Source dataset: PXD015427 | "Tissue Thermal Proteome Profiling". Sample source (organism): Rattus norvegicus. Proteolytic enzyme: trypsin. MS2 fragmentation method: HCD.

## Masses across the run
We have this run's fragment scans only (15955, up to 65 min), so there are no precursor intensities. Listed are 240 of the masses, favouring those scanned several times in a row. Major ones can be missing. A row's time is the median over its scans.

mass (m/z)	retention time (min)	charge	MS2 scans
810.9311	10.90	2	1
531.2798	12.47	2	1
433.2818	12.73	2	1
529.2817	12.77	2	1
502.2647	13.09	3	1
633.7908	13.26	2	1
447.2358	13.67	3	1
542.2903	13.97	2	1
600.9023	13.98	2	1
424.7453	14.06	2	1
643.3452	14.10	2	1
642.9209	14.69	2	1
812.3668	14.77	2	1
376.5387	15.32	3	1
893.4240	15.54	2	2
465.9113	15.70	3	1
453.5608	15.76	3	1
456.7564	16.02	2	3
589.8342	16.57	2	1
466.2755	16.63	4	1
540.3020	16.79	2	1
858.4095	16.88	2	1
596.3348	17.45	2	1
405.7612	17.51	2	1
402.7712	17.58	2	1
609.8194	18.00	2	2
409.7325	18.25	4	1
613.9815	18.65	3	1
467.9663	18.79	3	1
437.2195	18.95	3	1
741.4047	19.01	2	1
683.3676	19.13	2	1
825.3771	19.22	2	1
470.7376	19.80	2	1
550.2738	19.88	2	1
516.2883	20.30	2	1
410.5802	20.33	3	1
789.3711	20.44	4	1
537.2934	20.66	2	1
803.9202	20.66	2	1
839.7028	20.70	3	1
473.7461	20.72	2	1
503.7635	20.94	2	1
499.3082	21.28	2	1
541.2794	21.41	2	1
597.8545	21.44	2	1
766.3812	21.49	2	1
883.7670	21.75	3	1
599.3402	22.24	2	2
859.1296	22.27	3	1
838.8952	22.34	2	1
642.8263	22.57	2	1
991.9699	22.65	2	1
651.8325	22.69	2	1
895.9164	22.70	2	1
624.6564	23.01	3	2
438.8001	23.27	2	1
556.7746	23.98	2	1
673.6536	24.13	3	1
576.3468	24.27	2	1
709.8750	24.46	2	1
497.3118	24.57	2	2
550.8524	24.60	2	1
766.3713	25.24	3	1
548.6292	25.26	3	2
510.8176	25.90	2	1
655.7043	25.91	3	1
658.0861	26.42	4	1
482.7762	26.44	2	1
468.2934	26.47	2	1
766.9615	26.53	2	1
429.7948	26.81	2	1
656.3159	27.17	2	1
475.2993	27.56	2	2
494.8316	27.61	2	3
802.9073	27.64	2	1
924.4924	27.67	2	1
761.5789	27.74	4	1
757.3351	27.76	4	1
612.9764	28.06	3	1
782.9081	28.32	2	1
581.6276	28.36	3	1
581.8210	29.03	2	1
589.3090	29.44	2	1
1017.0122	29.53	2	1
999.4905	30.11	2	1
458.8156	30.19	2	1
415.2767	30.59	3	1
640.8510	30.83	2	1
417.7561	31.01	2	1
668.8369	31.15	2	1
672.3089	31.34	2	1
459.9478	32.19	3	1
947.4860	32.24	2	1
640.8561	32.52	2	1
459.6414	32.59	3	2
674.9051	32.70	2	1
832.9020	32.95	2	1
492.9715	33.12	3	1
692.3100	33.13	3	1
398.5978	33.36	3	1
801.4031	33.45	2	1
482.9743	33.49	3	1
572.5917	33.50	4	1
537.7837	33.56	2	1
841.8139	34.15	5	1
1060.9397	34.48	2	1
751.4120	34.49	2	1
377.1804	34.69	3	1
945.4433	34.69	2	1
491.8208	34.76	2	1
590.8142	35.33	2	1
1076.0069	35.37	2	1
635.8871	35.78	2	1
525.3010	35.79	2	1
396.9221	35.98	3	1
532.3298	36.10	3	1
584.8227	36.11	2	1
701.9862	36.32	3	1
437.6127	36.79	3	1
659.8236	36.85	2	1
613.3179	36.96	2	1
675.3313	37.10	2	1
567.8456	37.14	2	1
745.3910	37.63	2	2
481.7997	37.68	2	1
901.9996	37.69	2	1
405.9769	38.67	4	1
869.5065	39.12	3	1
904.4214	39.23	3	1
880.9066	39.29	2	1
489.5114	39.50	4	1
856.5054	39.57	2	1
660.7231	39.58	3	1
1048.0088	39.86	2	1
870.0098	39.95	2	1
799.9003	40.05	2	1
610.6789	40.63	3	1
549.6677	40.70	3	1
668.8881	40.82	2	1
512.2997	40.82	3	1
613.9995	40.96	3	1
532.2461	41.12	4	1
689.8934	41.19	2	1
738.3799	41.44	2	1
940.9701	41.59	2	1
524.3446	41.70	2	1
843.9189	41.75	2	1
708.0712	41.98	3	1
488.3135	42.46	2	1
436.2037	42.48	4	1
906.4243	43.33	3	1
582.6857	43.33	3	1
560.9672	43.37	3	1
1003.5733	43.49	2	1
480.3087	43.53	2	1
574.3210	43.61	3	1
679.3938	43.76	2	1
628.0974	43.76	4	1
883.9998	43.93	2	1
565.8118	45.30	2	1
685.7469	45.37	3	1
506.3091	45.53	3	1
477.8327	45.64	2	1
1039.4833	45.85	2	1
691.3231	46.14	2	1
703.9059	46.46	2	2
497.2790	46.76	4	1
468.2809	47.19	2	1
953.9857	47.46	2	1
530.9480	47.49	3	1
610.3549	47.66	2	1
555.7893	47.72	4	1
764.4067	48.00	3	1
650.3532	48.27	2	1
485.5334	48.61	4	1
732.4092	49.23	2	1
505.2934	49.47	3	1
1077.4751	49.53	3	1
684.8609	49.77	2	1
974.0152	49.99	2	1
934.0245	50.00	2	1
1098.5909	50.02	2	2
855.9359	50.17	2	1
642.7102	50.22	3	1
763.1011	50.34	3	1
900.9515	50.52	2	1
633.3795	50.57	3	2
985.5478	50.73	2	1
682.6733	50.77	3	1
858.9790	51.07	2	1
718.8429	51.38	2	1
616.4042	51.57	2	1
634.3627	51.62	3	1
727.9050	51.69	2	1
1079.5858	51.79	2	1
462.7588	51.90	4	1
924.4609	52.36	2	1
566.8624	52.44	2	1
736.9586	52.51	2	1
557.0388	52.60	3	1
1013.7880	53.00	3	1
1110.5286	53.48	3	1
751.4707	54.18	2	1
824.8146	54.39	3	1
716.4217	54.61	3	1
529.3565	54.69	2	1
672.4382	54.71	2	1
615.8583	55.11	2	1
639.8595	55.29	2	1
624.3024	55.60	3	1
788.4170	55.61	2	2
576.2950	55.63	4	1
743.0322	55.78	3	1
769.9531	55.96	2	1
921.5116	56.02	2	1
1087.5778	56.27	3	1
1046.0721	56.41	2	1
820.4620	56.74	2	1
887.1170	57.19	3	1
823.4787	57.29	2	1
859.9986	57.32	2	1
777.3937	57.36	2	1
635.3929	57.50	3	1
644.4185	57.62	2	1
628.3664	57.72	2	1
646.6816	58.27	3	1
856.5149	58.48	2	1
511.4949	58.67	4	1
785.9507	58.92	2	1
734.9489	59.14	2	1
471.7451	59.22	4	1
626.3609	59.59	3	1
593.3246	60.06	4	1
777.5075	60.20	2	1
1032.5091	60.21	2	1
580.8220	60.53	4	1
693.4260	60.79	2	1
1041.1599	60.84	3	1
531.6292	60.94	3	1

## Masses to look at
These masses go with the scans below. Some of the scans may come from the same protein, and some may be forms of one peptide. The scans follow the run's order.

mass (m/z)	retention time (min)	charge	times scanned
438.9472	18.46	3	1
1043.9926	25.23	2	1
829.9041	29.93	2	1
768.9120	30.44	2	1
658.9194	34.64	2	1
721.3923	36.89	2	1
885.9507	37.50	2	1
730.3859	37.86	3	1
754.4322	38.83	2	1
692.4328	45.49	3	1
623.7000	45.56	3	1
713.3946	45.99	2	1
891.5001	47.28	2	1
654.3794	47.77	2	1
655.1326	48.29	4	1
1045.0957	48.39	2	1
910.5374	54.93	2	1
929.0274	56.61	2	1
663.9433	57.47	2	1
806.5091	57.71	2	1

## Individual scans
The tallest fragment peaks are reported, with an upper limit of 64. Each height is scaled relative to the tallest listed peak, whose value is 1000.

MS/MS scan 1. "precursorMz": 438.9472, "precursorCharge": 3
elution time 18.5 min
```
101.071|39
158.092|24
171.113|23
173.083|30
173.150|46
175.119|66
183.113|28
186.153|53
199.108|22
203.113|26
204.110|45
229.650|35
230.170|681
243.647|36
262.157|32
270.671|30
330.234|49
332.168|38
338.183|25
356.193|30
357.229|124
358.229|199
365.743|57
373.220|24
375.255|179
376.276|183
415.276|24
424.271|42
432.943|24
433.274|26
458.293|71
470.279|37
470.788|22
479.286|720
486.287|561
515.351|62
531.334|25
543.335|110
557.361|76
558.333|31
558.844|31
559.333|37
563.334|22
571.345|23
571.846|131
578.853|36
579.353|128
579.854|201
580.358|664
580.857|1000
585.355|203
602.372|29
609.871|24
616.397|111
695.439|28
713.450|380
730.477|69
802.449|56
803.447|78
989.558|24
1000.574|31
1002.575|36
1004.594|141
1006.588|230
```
Leading candidate: [+229.1629]-QQVPTRK[+229.1629]
Confidence: 0.95
Fragment annotation:
  376.276 y1
  730.477 y4
  365.743 y4 2+
  415.276 y5 2+
  358.229 b1
  486.287 b2
  585.355 b3
  470.279 b6 2+
  515.351 y2-NH3
  616.397 y3-NH3
  713.450 y4-NH3
  357.229 y4-NH3 2+
  470.788 y6-NH3 2+
  330.234 a1
  458.293 a2
  557.361 a3
  432.943 p-H2O 3+
  433.274 p-NH3 3+
  101.071 Imm-Q
  230.170 intact tag

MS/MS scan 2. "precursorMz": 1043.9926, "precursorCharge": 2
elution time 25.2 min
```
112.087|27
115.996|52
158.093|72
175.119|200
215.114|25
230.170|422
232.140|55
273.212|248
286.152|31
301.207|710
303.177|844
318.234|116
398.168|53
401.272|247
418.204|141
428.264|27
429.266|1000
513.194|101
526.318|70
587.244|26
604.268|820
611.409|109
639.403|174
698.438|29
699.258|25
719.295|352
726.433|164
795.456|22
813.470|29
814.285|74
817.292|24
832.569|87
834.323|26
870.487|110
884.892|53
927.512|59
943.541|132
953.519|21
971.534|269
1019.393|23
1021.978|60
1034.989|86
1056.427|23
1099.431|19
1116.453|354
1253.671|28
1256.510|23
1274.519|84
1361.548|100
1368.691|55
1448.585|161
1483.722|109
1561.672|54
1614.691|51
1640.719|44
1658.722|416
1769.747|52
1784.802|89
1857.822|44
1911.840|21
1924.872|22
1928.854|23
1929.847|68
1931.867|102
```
Leading candidate: [+229.1629]-AQPLSSGTPGQDDGEDAGR
Confidence: 0.99
Fragment annotation:
  175.119 y1
  232.140 y2
  303.177 y3
  418.204 y4
  604.268 y6
  719.295 y7
  834.323 y8
  1019.393 y10
  1116.453 y11
  1274.519 y13
  1361.548 y14
  1448.585 y15
  1561.672 y16
  1658.722 y17
  301.207 b1
  429.266 b2
  526.318 b3
  639.403 b4
  726.433 b5
  813.470 b6
  870.487 b7
  971.534 b8
  1253.671 b11
  1368.691 b12
  1483.722 b13
  1784.802 b16
  158.093 y1-NH3
  215.114 y2-NH3
  286.152 y3-NH3
  587.244 y6-NH3
  817.292 y8-NH3
  1099.431 y11-NH3
  1256.510 y13-H2O
  1640.719 y17-H2O
  1769.747 y18-NH3
  884.892 y18-H2O 2+
  795.456 b6-H2O
  953.519 b8-H2O
  273.212 a1
  401.272 a2
  611.409 a4
  698.438 a5
  943.541 a8
  1034.989 p-H2O 2+
  398.168 int(PGQD)
  513.194 int(PGQDD)
  112.087 Imm-R-NH3
  230.170 intact tag

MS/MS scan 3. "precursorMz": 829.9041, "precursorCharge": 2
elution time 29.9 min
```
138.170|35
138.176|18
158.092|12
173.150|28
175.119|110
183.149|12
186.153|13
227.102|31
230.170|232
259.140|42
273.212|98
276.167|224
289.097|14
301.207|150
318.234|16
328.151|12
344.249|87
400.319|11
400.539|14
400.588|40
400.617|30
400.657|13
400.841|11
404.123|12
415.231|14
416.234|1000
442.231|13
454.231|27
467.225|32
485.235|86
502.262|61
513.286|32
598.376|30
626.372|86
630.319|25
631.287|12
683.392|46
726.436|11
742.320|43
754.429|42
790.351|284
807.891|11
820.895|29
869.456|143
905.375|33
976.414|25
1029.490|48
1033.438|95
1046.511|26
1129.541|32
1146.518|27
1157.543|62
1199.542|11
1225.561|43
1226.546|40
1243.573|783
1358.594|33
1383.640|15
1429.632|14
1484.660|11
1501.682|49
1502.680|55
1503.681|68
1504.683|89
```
Leading candidate: [+229.1629]-ADPLGADC[+57.0215]QPETR
Confidence: 0.99
Fragment annotation:
  175.119 y1
  276.167 y2
  502.262 y4
  630.319 y5
  790.351 y6
  905.375 y7
  976.414 y8
  1033.438 y9
  1146.518 y10
  1243.573 y11
  1358.594 y12
  301.207 b1
  416.234 b2
  513.286 b3
  626.372 b4
  683.392 b5
  754.429 b6
  869.456 b7
  1029.490 b8
  1157.543 b9
  1383.640 b11
  158.092 y1-NH3
  259.140 y2-NH3
  485.235 y4-NH3
  1225.561 y11-H2O
  1226.546 y11-NH3
  273.212 a1
  598.376 a4
  726.436 a6
  820.895 p-H2O 2+
  227.102 int(PE)
  289.097 int(C[+57.0215]Q)
  328.151 int(PET)
  404.123 int(DC[+57.0215]Q)
  454.231 int(PLGAD)
  230.170 intact tag

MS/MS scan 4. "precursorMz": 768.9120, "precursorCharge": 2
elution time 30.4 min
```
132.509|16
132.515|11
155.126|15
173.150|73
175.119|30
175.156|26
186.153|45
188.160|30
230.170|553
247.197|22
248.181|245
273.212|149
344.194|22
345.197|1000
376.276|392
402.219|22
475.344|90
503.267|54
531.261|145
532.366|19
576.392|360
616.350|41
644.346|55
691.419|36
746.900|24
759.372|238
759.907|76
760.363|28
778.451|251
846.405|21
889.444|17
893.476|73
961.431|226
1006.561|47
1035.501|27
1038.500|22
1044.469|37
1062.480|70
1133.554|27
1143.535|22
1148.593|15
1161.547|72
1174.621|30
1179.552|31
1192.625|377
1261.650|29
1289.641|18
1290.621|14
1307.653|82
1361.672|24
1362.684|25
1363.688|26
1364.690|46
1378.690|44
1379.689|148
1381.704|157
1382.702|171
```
Leading candidate: [+229.1629]-N[+0.9840]GEIDSDTVK[+229.1629]
Confidence: 0.99
Fragment annotation:
  376.276 y1
  475.344 y2
  576.392 y3
  691.419 y4
  778.451 y5
  893.476 y6
  1006.561 y7
  1192.625 y9
  345.197 b1
  402.219 b2
  531.261 b3
  644.346 b4
  759.372 b5
  846.405 b6
  961.431 b7
  1062.480 b8
  1161.547 b9
  1174.621 y9-H2O
  1044.469 b8-H2O
  1143.535 b9-H2O
  503.267 a3
  616.350 a4
  1133.554 a9
  759.907 p-H2O 2+
  230.170 intact tag

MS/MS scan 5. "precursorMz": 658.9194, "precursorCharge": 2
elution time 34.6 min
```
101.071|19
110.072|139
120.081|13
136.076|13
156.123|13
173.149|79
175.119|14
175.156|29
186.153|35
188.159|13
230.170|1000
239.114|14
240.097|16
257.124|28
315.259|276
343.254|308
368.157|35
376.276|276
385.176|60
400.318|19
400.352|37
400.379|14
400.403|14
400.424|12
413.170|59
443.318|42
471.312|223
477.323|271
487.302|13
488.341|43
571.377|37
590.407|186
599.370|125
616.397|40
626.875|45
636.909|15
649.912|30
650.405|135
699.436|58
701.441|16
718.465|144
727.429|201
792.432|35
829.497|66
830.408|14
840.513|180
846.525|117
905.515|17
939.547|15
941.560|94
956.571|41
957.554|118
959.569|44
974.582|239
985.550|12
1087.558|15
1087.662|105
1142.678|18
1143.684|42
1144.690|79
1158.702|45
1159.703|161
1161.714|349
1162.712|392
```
Leading candidate: [+229.1629]-IQQQLTK[+229.1629]
Confidence: 0.99
Fragment annotation:
  376.276 y1
  477.323 y2
  590.407 y3
  718.465 y4
  846.525 y5
  974.582 y6
  343.254 b1
  471.312 b2
  599.370 b3
  727.429 b4
  840.513 b5
  941.560 b6
  701.441 y4-NH3
  829.497 y5-NH3
  956.571 y6-H2O
  957.554 y6-NH3
  315.259 a1
  443.318 a2
  571.377 a3
  699.436 a4
  649.912 p-H2O 2+
  650.405 p-NH3 2+
  257.124 int(QQ)
  101.071 Imm-Q
  230.170 intact tag

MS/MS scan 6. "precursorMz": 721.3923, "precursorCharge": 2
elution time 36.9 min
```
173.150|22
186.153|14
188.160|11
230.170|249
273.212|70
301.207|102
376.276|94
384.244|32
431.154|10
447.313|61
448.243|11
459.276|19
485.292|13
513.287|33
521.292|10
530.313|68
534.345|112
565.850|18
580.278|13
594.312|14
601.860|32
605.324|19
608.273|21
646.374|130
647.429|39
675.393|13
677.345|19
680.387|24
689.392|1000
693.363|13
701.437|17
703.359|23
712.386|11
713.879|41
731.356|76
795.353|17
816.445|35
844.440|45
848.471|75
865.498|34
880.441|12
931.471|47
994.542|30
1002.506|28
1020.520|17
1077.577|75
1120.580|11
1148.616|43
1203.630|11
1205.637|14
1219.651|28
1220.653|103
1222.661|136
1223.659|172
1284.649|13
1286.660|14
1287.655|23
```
Leading candidate: [+229.1629]-AM[+15.9949]EW[+31.9898]ISAK[+229.1629]
Confidence: 0.90
Fragment annotation:
  376.276 y1
  447.313 y2
  534.345 y3
  647.429 y4
  865.498 y5
  994.542 y6
  301.207 b1
  448.243 b2
  795.353 b4
  848.471 y5-NH3
  1077.577 y7-CH4SO
  384.244 b2-CH4SO
  513.287 b3-CH4SO
  731.356 b4-CH4SO
  844.440 b5-CH4SO
  931.471 b6-CH4SO
  1002.506 b7-CH4SO
  273.212 a1
  689.392 p-CH4SO 2+
  712.386 p-H2O 2+
  230.170 intact tag

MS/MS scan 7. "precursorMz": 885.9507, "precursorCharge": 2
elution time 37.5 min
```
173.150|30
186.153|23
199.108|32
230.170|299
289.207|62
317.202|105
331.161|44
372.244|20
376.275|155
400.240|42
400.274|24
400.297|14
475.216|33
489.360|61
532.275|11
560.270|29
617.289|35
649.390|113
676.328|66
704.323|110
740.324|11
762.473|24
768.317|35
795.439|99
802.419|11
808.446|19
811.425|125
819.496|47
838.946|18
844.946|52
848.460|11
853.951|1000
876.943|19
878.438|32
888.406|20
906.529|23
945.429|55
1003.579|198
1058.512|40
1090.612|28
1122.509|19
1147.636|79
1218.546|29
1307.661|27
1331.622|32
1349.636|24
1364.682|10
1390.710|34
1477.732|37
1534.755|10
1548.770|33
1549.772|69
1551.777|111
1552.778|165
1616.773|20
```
Leading candidate: [+229.1629]-SM[+15.9949]C[+57.0215]GSPSGIC[+57.0215]LK[+229.1629]
Confidence: 0.99
Fragment annotation:
  376.275 y1
  489.360 y2
  649.390 y3
  762.473 y4
  819.496 y5
  906.529 y6
  1003.579 y7
  1090.612 y8
  1147.636 y9
  1307.661 y10
  317.202 b1
  768.317 b5
  1122.509 b9
  400.240 b2-CH4SO
  560.270 b3-CH4SO
  617.289 b4-CH4SO
  704.323 b5-CH4SO
  888.406 b7-CH4SO
  945.429 b8-CH4SO
  1058.512 b9-CH4SO
  1218.546 b10-CH4SO
  1331.622 b11-CH4SO
  289.207 a1
  740.324 a5
  853.951 p-CH4SO 2+
  876.943 p-H2O 2+
  230.170 intact tag

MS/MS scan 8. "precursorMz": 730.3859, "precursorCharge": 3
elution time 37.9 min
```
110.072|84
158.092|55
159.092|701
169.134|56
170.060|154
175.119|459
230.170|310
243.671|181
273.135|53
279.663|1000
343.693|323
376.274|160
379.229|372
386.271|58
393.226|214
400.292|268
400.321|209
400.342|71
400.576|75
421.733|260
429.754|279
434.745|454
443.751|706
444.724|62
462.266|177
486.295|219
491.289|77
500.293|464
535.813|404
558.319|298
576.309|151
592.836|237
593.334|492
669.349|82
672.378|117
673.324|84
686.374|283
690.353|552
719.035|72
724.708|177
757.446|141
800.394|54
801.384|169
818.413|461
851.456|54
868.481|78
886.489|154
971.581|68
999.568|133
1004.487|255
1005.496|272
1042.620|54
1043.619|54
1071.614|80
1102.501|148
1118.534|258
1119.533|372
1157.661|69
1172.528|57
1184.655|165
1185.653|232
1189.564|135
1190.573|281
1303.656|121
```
Leading candidate: [+229.1629]-RGDQVTLANWQNNSSLR isolated at M+1
Confidence: 0.99
Fragment annotation:
  175.119 y1
  462.266 y4
  576.309 y5
  690.353 y6
  818.413 y7
  1004.487 y8
  1118.534 y9
  1189.564 y10
  386.271 b1
  558.319 b3
  279.663 b3 2+
  686.374 b4
  343.693 b4 2+
  393.226 b5 2+
  886.489 b6
  443.751 b6 2+
  999.568 b7
  500.293 b7 2+
  535.813 b8 2+
  1184.655 b9
  592.836 b9 2+
  158.092 y1-NH3
  673.324 y6-NH3
  800.394 y7-H2O
  801.384 y7-NH3
  669.349 b4-NH3
  868.481 b6-H2O
  434.745 b6-H2O 2+
  491.289 b7-H2O 2+
  971.581 a7
  159.092 Imm-W
  230.170 intact tag
  593.334 b9 2+ isotope
  1005.496 y8 isotope
  1119.533 y9 isotope
  1185.653 b9 isotope
  1190.573 y10 isotope

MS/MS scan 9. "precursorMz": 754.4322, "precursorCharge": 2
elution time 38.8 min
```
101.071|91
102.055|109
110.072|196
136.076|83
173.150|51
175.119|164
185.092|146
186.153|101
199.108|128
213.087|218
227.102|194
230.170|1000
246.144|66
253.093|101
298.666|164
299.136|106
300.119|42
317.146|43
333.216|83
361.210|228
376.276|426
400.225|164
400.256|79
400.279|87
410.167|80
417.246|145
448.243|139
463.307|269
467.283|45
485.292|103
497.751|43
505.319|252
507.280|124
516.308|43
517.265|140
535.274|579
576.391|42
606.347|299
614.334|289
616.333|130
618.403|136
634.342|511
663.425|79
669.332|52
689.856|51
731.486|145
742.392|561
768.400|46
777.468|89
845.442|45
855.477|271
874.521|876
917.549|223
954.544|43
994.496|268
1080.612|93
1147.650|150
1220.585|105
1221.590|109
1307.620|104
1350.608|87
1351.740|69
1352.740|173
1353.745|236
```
Leading candidate: [+229.1629]-MSSVPNSLSK[+229.1629]
Confidence: 0.99
Fragment annotation:
  376.276 y1
  463.307 y2
  576.391 y3
  663.425 y4
  777.468 y5
  874.521 y6
  1147.650 y9
  361.210 b1
  448.243 b2
  535.274 b3
  634.342 b4
  845.442 b6
  517.265 b3-H2O
  616.333 b4-H2O
  333.216 a1
  507.280 a3
  606.347 a4
  299.136 int(PNS)
  230.170 intact tag

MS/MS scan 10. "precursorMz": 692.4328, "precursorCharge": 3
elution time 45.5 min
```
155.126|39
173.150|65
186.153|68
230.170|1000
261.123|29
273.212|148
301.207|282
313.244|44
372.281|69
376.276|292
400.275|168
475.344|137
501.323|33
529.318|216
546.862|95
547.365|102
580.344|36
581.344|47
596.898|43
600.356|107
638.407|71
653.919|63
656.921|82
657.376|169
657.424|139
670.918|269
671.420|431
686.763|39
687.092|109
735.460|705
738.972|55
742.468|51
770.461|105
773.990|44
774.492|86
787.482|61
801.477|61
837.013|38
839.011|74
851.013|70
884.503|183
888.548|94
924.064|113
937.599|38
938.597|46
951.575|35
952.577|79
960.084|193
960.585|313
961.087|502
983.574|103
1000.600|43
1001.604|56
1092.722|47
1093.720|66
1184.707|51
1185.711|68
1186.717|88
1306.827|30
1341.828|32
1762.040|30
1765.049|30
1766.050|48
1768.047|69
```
Leading candidate: [+229.1629]-AVEAGLNVK[+229.1629]PYVK[+229.1629]
Confidence: 0.99
Fragment annotation:
  376.276 y1
  475.344 y2
  638.407 y3
  735.460 y4
  1092.722 y5
  546.862 y5 2+
  773.990 y10 2+
  301.207 b1
  400.275 b2
  529.318 b3
  600.356 b4
  657.376 b5
  770.461 b6
  884.503 b7
  983.574 b8
  670.918 b9 2+
  273.212 a1
  372.281 a2
  501.323 a3
  742.468 a6
  686.763 p-NH3 3+
  261.123 int(PY)
  230.170 intact tag
  547.365 y5 2+ isotope
  671.420 b9 2+ isotope

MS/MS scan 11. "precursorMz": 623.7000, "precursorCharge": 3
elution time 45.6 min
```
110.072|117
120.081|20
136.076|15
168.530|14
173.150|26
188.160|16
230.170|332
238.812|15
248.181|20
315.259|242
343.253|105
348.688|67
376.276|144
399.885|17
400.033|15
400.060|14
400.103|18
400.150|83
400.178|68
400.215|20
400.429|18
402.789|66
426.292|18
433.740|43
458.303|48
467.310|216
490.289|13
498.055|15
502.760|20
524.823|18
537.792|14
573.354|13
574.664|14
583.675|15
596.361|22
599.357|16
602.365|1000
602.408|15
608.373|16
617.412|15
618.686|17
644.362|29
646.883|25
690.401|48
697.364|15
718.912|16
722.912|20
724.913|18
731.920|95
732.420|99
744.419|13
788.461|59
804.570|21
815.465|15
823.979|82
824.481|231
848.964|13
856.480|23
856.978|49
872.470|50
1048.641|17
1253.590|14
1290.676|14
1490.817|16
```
Leading candidate: [+229.1629]-IM[+15.9949]SMIDEAK[+229.1629]K[+229.1629]
Confidence: 0.99
Fragment annotation:
  376.276 y1
  804.570 y3
  402.789 y3 2+
  467.310 y4 2+
  1048.641 y5
  524.823 y5 2+
  646.883 y7 2+
  690.401 y8 2+
  343.253 b1
  490.289 b2
  458.303 y4-H2O 2+
  426.292 b2-CH4SO
  644.362 b4-CH4SO
  872.470 b6-CH4SO
  315.259 a1
  602.365 p-CH4SO 3+
  230.170 intact tag

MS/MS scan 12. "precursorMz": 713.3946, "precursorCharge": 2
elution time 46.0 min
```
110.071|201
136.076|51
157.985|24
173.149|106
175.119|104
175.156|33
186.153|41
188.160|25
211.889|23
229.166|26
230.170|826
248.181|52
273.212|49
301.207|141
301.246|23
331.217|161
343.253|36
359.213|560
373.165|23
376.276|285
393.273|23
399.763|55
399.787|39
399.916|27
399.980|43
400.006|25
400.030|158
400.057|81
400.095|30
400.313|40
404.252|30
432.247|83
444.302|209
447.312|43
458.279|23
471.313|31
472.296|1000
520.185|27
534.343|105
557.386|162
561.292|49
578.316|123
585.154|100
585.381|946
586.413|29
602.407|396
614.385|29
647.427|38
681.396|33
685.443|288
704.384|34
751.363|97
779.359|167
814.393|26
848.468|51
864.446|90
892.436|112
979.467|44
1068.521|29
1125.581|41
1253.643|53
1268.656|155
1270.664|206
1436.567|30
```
Relative to scan 6, the neutral mass is about 16.00 Da lighter. The peaks in common include scan 6's b1, y1, y2, y3 and y4. Shifted by that mass: that scan's b2 to 432.247, b4 to 779.359.
Leading candidate: [+229.1629]-AMEW[+31.9898]ISAK[+229.1629]
Confidence: 0.90
Fragment annotation:
  376.276 y1
  447.312 y2
  534.343 y3
  647.427 y4
  1125.581 y7
  301.207 b1
  432.247 b2
  561.292 b3
  779.359 b4
  892.436 b5
  979.467 b6
  848.468 y5-NH3
  273.212 a1
  404.252 a2
  751.363 a4
  864.446 a5
  704.384 p-H2O 2+
  230.170 intact tag

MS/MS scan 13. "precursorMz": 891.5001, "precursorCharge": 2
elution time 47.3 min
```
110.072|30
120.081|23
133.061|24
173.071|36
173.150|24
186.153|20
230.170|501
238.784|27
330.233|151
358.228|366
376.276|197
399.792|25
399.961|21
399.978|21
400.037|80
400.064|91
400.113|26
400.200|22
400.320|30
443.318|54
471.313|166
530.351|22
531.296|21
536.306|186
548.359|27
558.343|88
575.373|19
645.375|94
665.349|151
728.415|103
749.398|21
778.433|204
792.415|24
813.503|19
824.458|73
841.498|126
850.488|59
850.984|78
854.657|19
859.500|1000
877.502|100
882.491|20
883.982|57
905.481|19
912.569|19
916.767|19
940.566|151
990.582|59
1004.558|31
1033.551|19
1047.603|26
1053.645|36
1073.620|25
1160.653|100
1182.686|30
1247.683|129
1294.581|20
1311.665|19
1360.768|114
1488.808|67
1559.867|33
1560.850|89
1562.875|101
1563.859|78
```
Leading candidate: [+229.1629]-QLSSM[+15.9949]LVLEC[+57.0215]K[+229.1629]
Confidence: 0.99
Fragment annotation:
  376.276 y1
  536.306 y2
  665.349 y3
  778.433 y4
  877.502 y5
  990.582 y6
  358.228 b1
  471.313 b2
  558.343 b3
  645.375 b4
  792.415 b5
  1004.558 b7
  859.500 y5-H2O
  1073.620 y7-CH4SO
  1160.653 y8-CH4SO
  1247.683 y9-CH4SO
  1360.768 y10-CH4SO
  728.415 b5-CH4SO
  841.498 b6-CH4SO
  940.566 b7-CH4SO
  1053.645 b8-CH4SO
  1182.686 b9-CH4SO
  330.233 a1
  443.318 a2
  530.351 a3
  882.491 p-H2O 2+
  230.170 intact tag

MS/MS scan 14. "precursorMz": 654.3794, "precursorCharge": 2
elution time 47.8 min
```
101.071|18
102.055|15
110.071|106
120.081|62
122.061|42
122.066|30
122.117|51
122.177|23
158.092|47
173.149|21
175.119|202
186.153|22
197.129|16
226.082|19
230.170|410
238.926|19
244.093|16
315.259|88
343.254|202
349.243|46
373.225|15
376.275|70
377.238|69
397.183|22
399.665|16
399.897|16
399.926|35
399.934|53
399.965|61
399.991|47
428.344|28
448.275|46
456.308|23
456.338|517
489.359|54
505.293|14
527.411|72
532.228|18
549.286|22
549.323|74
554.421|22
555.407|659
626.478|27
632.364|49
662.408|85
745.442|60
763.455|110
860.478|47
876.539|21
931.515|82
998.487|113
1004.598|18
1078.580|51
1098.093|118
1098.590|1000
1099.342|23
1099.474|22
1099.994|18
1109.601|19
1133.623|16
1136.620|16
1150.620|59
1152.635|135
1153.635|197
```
Leading candidate: [+229.1629]-FATLTLQER
Confidence: 0.99
Fragment annotation:
  175.119 y1
  860.478 y7
  931.515 y8
  377.238 b1
  448.275 b2
  549.323 b3
  662.408 b4
  763.455 b5
  876.539 b6
  1004.598 b7
  158.092 y1-NH3
  745.442 b5-H2O
  349.243 a1
  101.071 Imm-Q
  102.055 Imm-E
  120.081 Imm-F
  230.170 intact tag

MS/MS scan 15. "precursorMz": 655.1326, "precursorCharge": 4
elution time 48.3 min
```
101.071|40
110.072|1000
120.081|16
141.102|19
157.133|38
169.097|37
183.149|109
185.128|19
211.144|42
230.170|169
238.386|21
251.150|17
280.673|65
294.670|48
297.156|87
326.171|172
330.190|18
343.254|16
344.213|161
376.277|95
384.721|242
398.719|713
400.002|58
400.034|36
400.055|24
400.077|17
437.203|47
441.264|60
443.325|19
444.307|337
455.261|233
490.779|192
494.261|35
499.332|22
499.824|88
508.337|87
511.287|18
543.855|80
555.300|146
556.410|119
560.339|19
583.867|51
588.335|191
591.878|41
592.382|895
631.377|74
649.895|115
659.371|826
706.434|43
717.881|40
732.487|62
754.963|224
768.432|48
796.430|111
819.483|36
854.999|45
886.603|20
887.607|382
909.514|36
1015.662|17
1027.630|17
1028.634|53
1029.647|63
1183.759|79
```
Leading candidate: [+229.1629]-NPFAHLAEPLDPAQPGK[+229.1629]K[+229.1629]
Confidence: 0.99
Fragment annotation:
  376.277 y1
  887.607 y4
  444.307 y4 2+
  1015.662 y5
  508.337 y5 2+
  543.855 y6 2+
  1183.759 y7
  592.382 y7 2+
  649.895 y8 2+
  706.434 y9 2+
  754.963 y10 2+
  819.483 y11 2+
  854.999 y12 2+
  344.213 b1
  441.264 b2
  588.335 b3
  659.371 b4
  796.430 b5
  398.719 b5 2+
  909.514 b6
  455.261 b6 2+
  490.779 b7 2+
  555.300 b8 2+
  717.881 b11 2+
  499.824 y5-NH3 2+
  583.867 y7-NH3 2+
  560.339 a3
  631.377 a4
  768.432 a5
  141.102 int(PA-CO)
  157.133 int(LA-CO)
  169.097 int(PA)
  183.149 int(PL-CO)
  185.128 int(LA)
  211.144 int(PL)
  251.150 int(HL)
  297.156 int(PAQ)
  326.171 int(PLD)
  494.261 int(PLDPA)
  101.071 Imm-Q
  110.072 Imm-H
  120.081 Imm-F
  230.170 intact tag

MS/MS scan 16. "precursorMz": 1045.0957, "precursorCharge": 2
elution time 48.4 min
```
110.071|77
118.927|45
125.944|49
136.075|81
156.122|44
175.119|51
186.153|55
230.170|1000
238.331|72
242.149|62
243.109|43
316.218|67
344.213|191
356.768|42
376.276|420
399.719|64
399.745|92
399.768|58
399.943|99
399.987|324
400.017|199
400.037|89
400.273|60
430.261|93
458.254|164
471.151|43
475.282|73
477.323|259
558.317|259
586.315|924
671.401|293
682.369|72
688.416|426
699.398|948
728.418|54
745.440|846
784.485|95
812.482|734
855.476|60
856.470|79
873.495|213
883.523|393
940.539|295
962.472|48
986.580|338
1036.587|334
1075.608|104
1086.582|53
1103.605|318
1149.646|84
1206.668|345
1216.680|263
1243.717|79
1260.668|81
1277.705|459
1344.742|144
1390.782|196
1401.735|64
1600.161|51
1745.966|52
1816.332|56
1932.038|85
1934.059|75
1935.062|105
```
Leading candidate: [+229.1629]-NNQLIAGYLQGPNTK[+229.1629]
Confidence: 0.99
Fragment annotation:
  376.276 y1
  477.323 y2
  688.416 y4
  745.440 y5
  873.495 y6
  986.580 y7
  1149.646 y8
  1206.668 y9
  1277.705 y10
  1390.782 y11
  1745.966 y14
  344.213 b1
  458.254 b2
  586.315 b3
  699.398 b4
  812.482 b5
  883.523 b6
  940.539 b7
  1103.605 b8
  1216.680 b9
  1344.742 b10
  728.418 y5-NH3
  856.470 y6-NH3
  1260.668 y10-NH3
  682.369 b4-NH3
  1086.582 b8-NH3
  316.218 a1
  430.261 a2
  558.317 a3
  671.401 a4
  784.485 a5
  1075.608 a8
  1036.587 p-NH3 2+
  242.149 int(QL)
  243.109 int(NQ)
  136.075 Imm-Y
  230.170 intact tag

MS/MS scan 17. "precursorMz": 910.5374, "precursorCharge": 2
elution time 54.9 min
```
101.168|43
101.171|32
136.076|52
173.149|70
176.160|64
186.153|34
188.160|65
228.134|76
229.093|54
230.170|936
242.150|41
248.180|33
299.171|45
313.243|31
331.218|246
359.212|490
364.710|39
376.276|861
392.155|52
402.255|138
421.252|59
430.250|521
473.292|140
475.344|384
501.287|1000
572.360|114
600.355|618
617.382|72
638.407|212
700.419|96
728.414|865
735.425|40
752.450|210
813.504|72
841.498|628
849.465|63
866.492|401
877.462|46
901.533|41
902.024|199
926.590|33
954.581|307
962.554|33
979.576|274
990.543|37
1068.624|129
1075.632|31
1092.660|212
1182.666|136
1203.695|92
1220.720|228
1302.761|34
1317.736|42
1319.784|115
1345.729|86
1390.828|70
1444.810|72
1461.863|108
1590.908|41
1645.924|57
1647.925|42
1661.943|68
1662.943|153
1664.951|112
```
Leading candidate: [+229.1629]-EAAVQLINNYVK[+229.1629]
Confidence: 0.99
Fragment annotation:
  376.276 y1
  475.344 y2
  638.407 y3
  752.450 y4
  866.492 y5
  979.576 y6
  1092.660 y7
  1220.720 y8
  1319.784 y9
  1390.828 y10
  1461.863 y11
  359.212 b1
  430.250 b2
  501.287 b3
  600.355 b4
  728.414 b5
  841.498 b6
  954.581 b7
  1068.624 b8
  1182.666 b9
  1345.729 b10
  1444.810 b11
  735.425 y4-NH3
  849.465 y5-NH3
  962.554 y6-NH3
  1075.632 y7-NH3
  1203.695 y8-NH3
  1302.761 y9-NH3
  331.218 a1
  402.255 a2
  473.292 a3
  572.360 a4
  700.419 a5
  813.504 a6
  926.590 a7
  1317.736 a10
  901.533 p-H2O 2+
  902.024 p-NH3 2+
  228.134 int(VQ)
  229.093 int(NN)
  242.150 int(QL)
  299.171 int(AVQ)
  392.155 int(NNY)
  136.076 Imm-Y
  230.170 intact tag

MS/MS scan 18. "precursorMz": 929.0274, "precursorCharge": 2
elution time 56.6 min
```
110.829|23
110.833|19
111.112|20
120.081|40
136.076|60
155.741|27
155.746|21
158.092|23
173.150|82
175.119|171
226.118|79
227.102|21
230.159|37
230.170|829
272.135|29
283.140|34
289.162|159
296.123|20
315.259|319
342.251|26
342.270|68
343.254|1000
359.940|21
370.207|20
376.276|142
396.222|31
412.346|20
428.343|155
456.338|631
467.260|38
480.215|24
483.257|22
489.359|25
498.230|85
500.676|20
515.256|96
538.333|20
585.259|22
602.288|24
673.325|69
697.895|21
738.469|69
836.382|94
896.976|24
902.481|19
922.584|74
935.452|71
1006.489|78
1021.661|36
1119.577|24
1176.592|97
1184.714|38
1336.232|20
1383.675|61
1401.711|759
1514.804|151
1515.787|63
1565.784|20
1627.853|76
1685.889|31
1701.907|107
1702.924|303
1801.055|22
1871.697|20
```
Leading candidate: [+229.1629]-LLPQGLAVYASPENR
Confidence: 0.99
Fragment annotation:
  175.119 y1
  289.162 y2
  515.256 y4
  602.288 y5
  673.325 y6
  836.382 y7
  935.452 y8
  1006.489 y9
  1119.577 y10
  1176.592 y11
  1401.711 y13
  1514.804 y14
  343.254 b1
  456.338 b2
  738.469 b5
  922.584 b7
  1021.661 b8
  1184.714 b9
  158.092 y1-NH3
  272.135 y2-NH3
  498.230 y4-NH3
  585.259 y5-NH3
  315.259 a1
  428.343 a2
  226.118 int(PQ)
  227.102 int(PE)
  283.140 int(PQG)
  370.207 int(QGLA)
  396.222 int(LPQG)
  467.260 int(PQGLA)
  136.076 Imm-Y
  230.170 intact tag

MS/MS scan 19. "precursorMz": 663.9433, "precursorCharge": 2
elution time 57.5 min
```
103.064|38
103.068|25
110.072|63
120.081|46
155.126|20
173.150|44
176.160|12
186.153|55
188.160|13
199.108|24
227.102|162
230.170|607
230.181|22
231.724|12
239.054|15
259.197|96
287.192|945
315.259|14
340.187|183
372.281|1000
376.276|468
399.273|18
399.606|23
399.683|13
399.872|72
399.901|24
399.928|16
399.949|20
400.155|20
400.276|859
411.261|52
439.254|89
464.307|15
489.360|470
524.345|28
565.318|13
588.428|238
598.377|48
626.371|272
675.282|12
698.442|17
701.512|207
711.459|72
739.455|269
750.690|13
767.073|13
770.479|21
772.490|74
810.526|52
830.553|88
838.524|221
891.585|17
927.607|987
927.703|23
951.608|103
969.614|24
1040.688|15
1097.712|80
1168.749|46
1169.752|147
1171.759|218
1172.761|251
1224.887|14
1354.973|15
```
Leading candidate: [+229.1629]-GIPELVLK[+229.1629]
Confidence: 0.99
Fragment annotation:
  376.276 y1
  489.360 y2
  588.428 y3
  701.512 y4
  830.553 y5
  927.607 y6
  464.307 y6 2+
  1040.688 y7
  287.192 b1
  400.276 b2
  626.371 b4
  739.455 b5
  838.524 b6
  951.608 b7
  259.197 a1
  372.281 a2
  598.377 a4
  711.459 a5
  810.526 a6
  199.108 int(PE-CO)
  227.102 int(PE)
  340.187 int(IPE)
  439.254 int(PELV)
  230.170 intact tag

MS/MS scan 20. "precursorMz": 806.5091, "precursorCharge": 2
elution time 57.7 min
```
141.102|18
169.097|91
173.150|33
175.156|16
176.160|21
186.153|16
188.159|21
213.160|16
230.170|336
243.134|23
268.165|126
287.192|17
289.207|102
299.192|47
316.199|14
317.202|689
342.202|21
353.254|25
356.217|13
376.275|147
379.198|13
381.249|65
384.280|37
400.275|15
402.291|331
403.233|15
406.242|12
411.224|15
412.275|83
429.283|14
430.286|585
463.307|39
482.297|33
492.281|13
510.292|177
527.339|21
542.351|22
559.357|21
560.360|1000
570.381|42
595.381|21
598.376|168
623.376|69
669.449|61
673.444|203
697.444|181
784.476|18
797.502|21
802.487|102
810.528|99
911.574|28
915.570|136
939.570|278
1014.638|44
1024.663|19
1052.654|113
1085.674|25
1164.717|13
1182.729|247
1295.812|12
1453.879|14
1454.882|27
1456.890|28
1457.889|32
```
Leading candidate: [+229.1629]-SIPAVLEIPSK[+229.1629]
Confidence: 0.99
Fragment annotation:
  376.275 y1
  463.307 y2
  560.360 y3
  673.444 y4
  802.487 y5
  915.570 y6
  1014.638 y7
  1085.674 y8
  1182.729 y9
  1295.812 y10
  317.202 b1
  430.286 b2
  527.339 b3
  598.376 b4
  697.444 b5
  810.528 b6
  939.570 b7
  1052.654 b8
  542.351 y3-H2O
  784.476 y5-H2O
  1164.717 y9-H2O
  412.275 b2-H2O
  289.207 a1
  402.291 a2
  570.381 a4
  669.449 a5
  911.574 a7
  1024.663 a8
  797.502 p-H2O 2+
  141.102 int(PA-CO)
  169.097 int(PA)
  213.160 int(VL)
  243.134 int(LE)
  268.165 int(PAV)
  342.202 int(VLE)
  356.217 int(LEI)
  381.249 int(IPAV)
  510.292 int(PAVLE)
  623.376 int(PAVLEI)
  230.170 intact tag

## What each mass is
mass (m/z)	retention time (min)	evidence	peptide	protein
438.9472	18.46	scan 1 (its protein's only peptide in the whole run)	[+229.1629]-QQVPTRK[+229.1629]	Eif2b4 (rests on one peptide)
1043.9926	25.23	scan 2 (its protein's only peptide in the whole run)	[+229.1629]-AQPLSSGTPGQDDGEDAGR	Cux1 (rests on one peptide)
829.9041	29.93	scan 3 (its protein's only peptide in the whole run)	[+229.1629]-ADPLGADC[+57.0215]QPETR	Hgsnat (rests on one peptide)
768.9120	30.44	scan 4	[+229.1629]-N[+0.9840]GEIDSDTVK[+229.1629]	Pfkp
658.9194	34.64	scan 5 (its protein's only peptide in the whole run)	[+229.1629]-IQQQLTK[+229.1629]	Sgpl1 (rests on one peptide)
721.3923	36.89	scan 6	[+229.1629]-AM[+15.9949]EW[+31.9898]ISAK[+229.1629]	Pfkp
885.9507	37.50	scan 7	[+229.1629]-SM[+15.9949]C[+57.0215]GSPSGIC[+57.0215]LK[+229.1629]	Itga6
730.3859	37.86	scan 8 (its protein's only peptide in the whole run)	[+229.1629]-RGDQVTLANWQNNSSLR isolated at M+1	Eif2b4 (rests on one peptide)
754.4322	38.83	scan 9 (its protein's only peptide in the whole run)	[+229.1629]-MSSVPNSLSK[+229.1629]	Dennd4c (rests on one peptide)
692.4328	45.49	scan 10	[+229.1629]-AVEAGLNVK[+229.1629]PYVK[+229.1629]	Aco1
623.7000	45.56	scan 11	[+229.1629]-IM[+15.9949]SMIDEAK[+229.1629]K[+229.1629]	Apoa1
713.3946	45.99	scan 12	[+229.1629]-AMEW[+31.9898]ISAK[+229.1629]	Pfkp
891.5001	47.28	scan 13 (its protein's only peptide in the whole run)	[+229.1629]-QLSSM[+15.9949]LVLEC[+57.0215]K[+229.1629]	Cttnbp2nl (rests on one peptide)
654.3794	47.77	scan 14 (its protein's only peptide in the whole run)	[+229.1629]-FATLTLQER	Dmwd (rests on one peptide)
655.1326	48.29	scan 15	[+229.1629]-NPFAHLAEPLDPAQPGK[+229.1629]K[+229.1629]	Aco1
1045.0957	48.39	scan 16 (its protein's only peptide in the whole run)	[+229.1629]-NNQLIAGYLQGPNTK[+229.1629]	Il1rn (rests on one peptide)
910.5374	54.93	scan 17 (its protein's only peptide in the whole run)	[+229.1629]-EAAVQLINNYVK[+229.1629]	Serpina4 (rests on one peptide)
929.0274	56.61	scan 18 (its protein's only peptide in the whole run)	[+229.1629]-LLPQGLAVYASPENR	Mrpl9 (rests on one peptide)
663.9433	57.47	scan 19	[+229.1629]-GIPELVLK[+229.1629]	Itga6
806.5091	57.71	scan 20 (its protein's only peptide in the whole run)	[+229.1629]-SIPAVLEIPSK[+229.1629]	Atp6v1f (rests on one peptide)

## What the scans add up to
- Scans 1 and 8: 2 peptides of Translation initiation factor eIF2B subunit delta (Eif2b4, Q63186). These scans cover residues 166-172 and 468-484 of its 524 residues.
- Scans 4, 6 and 12: 2 peptides of ATP-dependent 6-phosphofructokinase, platelet type (Pfkp, P47860). These scans cover residues 151-160 and 693-700 of its 788 residues.
- Scans 7 and 19: 2 peptides of Integrin subunit alpha 6 (Itga6, A0ABK0LL92). These scans cover residues 526-537 and 699-706 of its 1129 residues.
- Scans 10 and 15: 2 peptides of Cytoplasmic aconitate hydratase (Aco1, Q63270). These scans cover residues 3-20 and 456-468 of its 889 residues.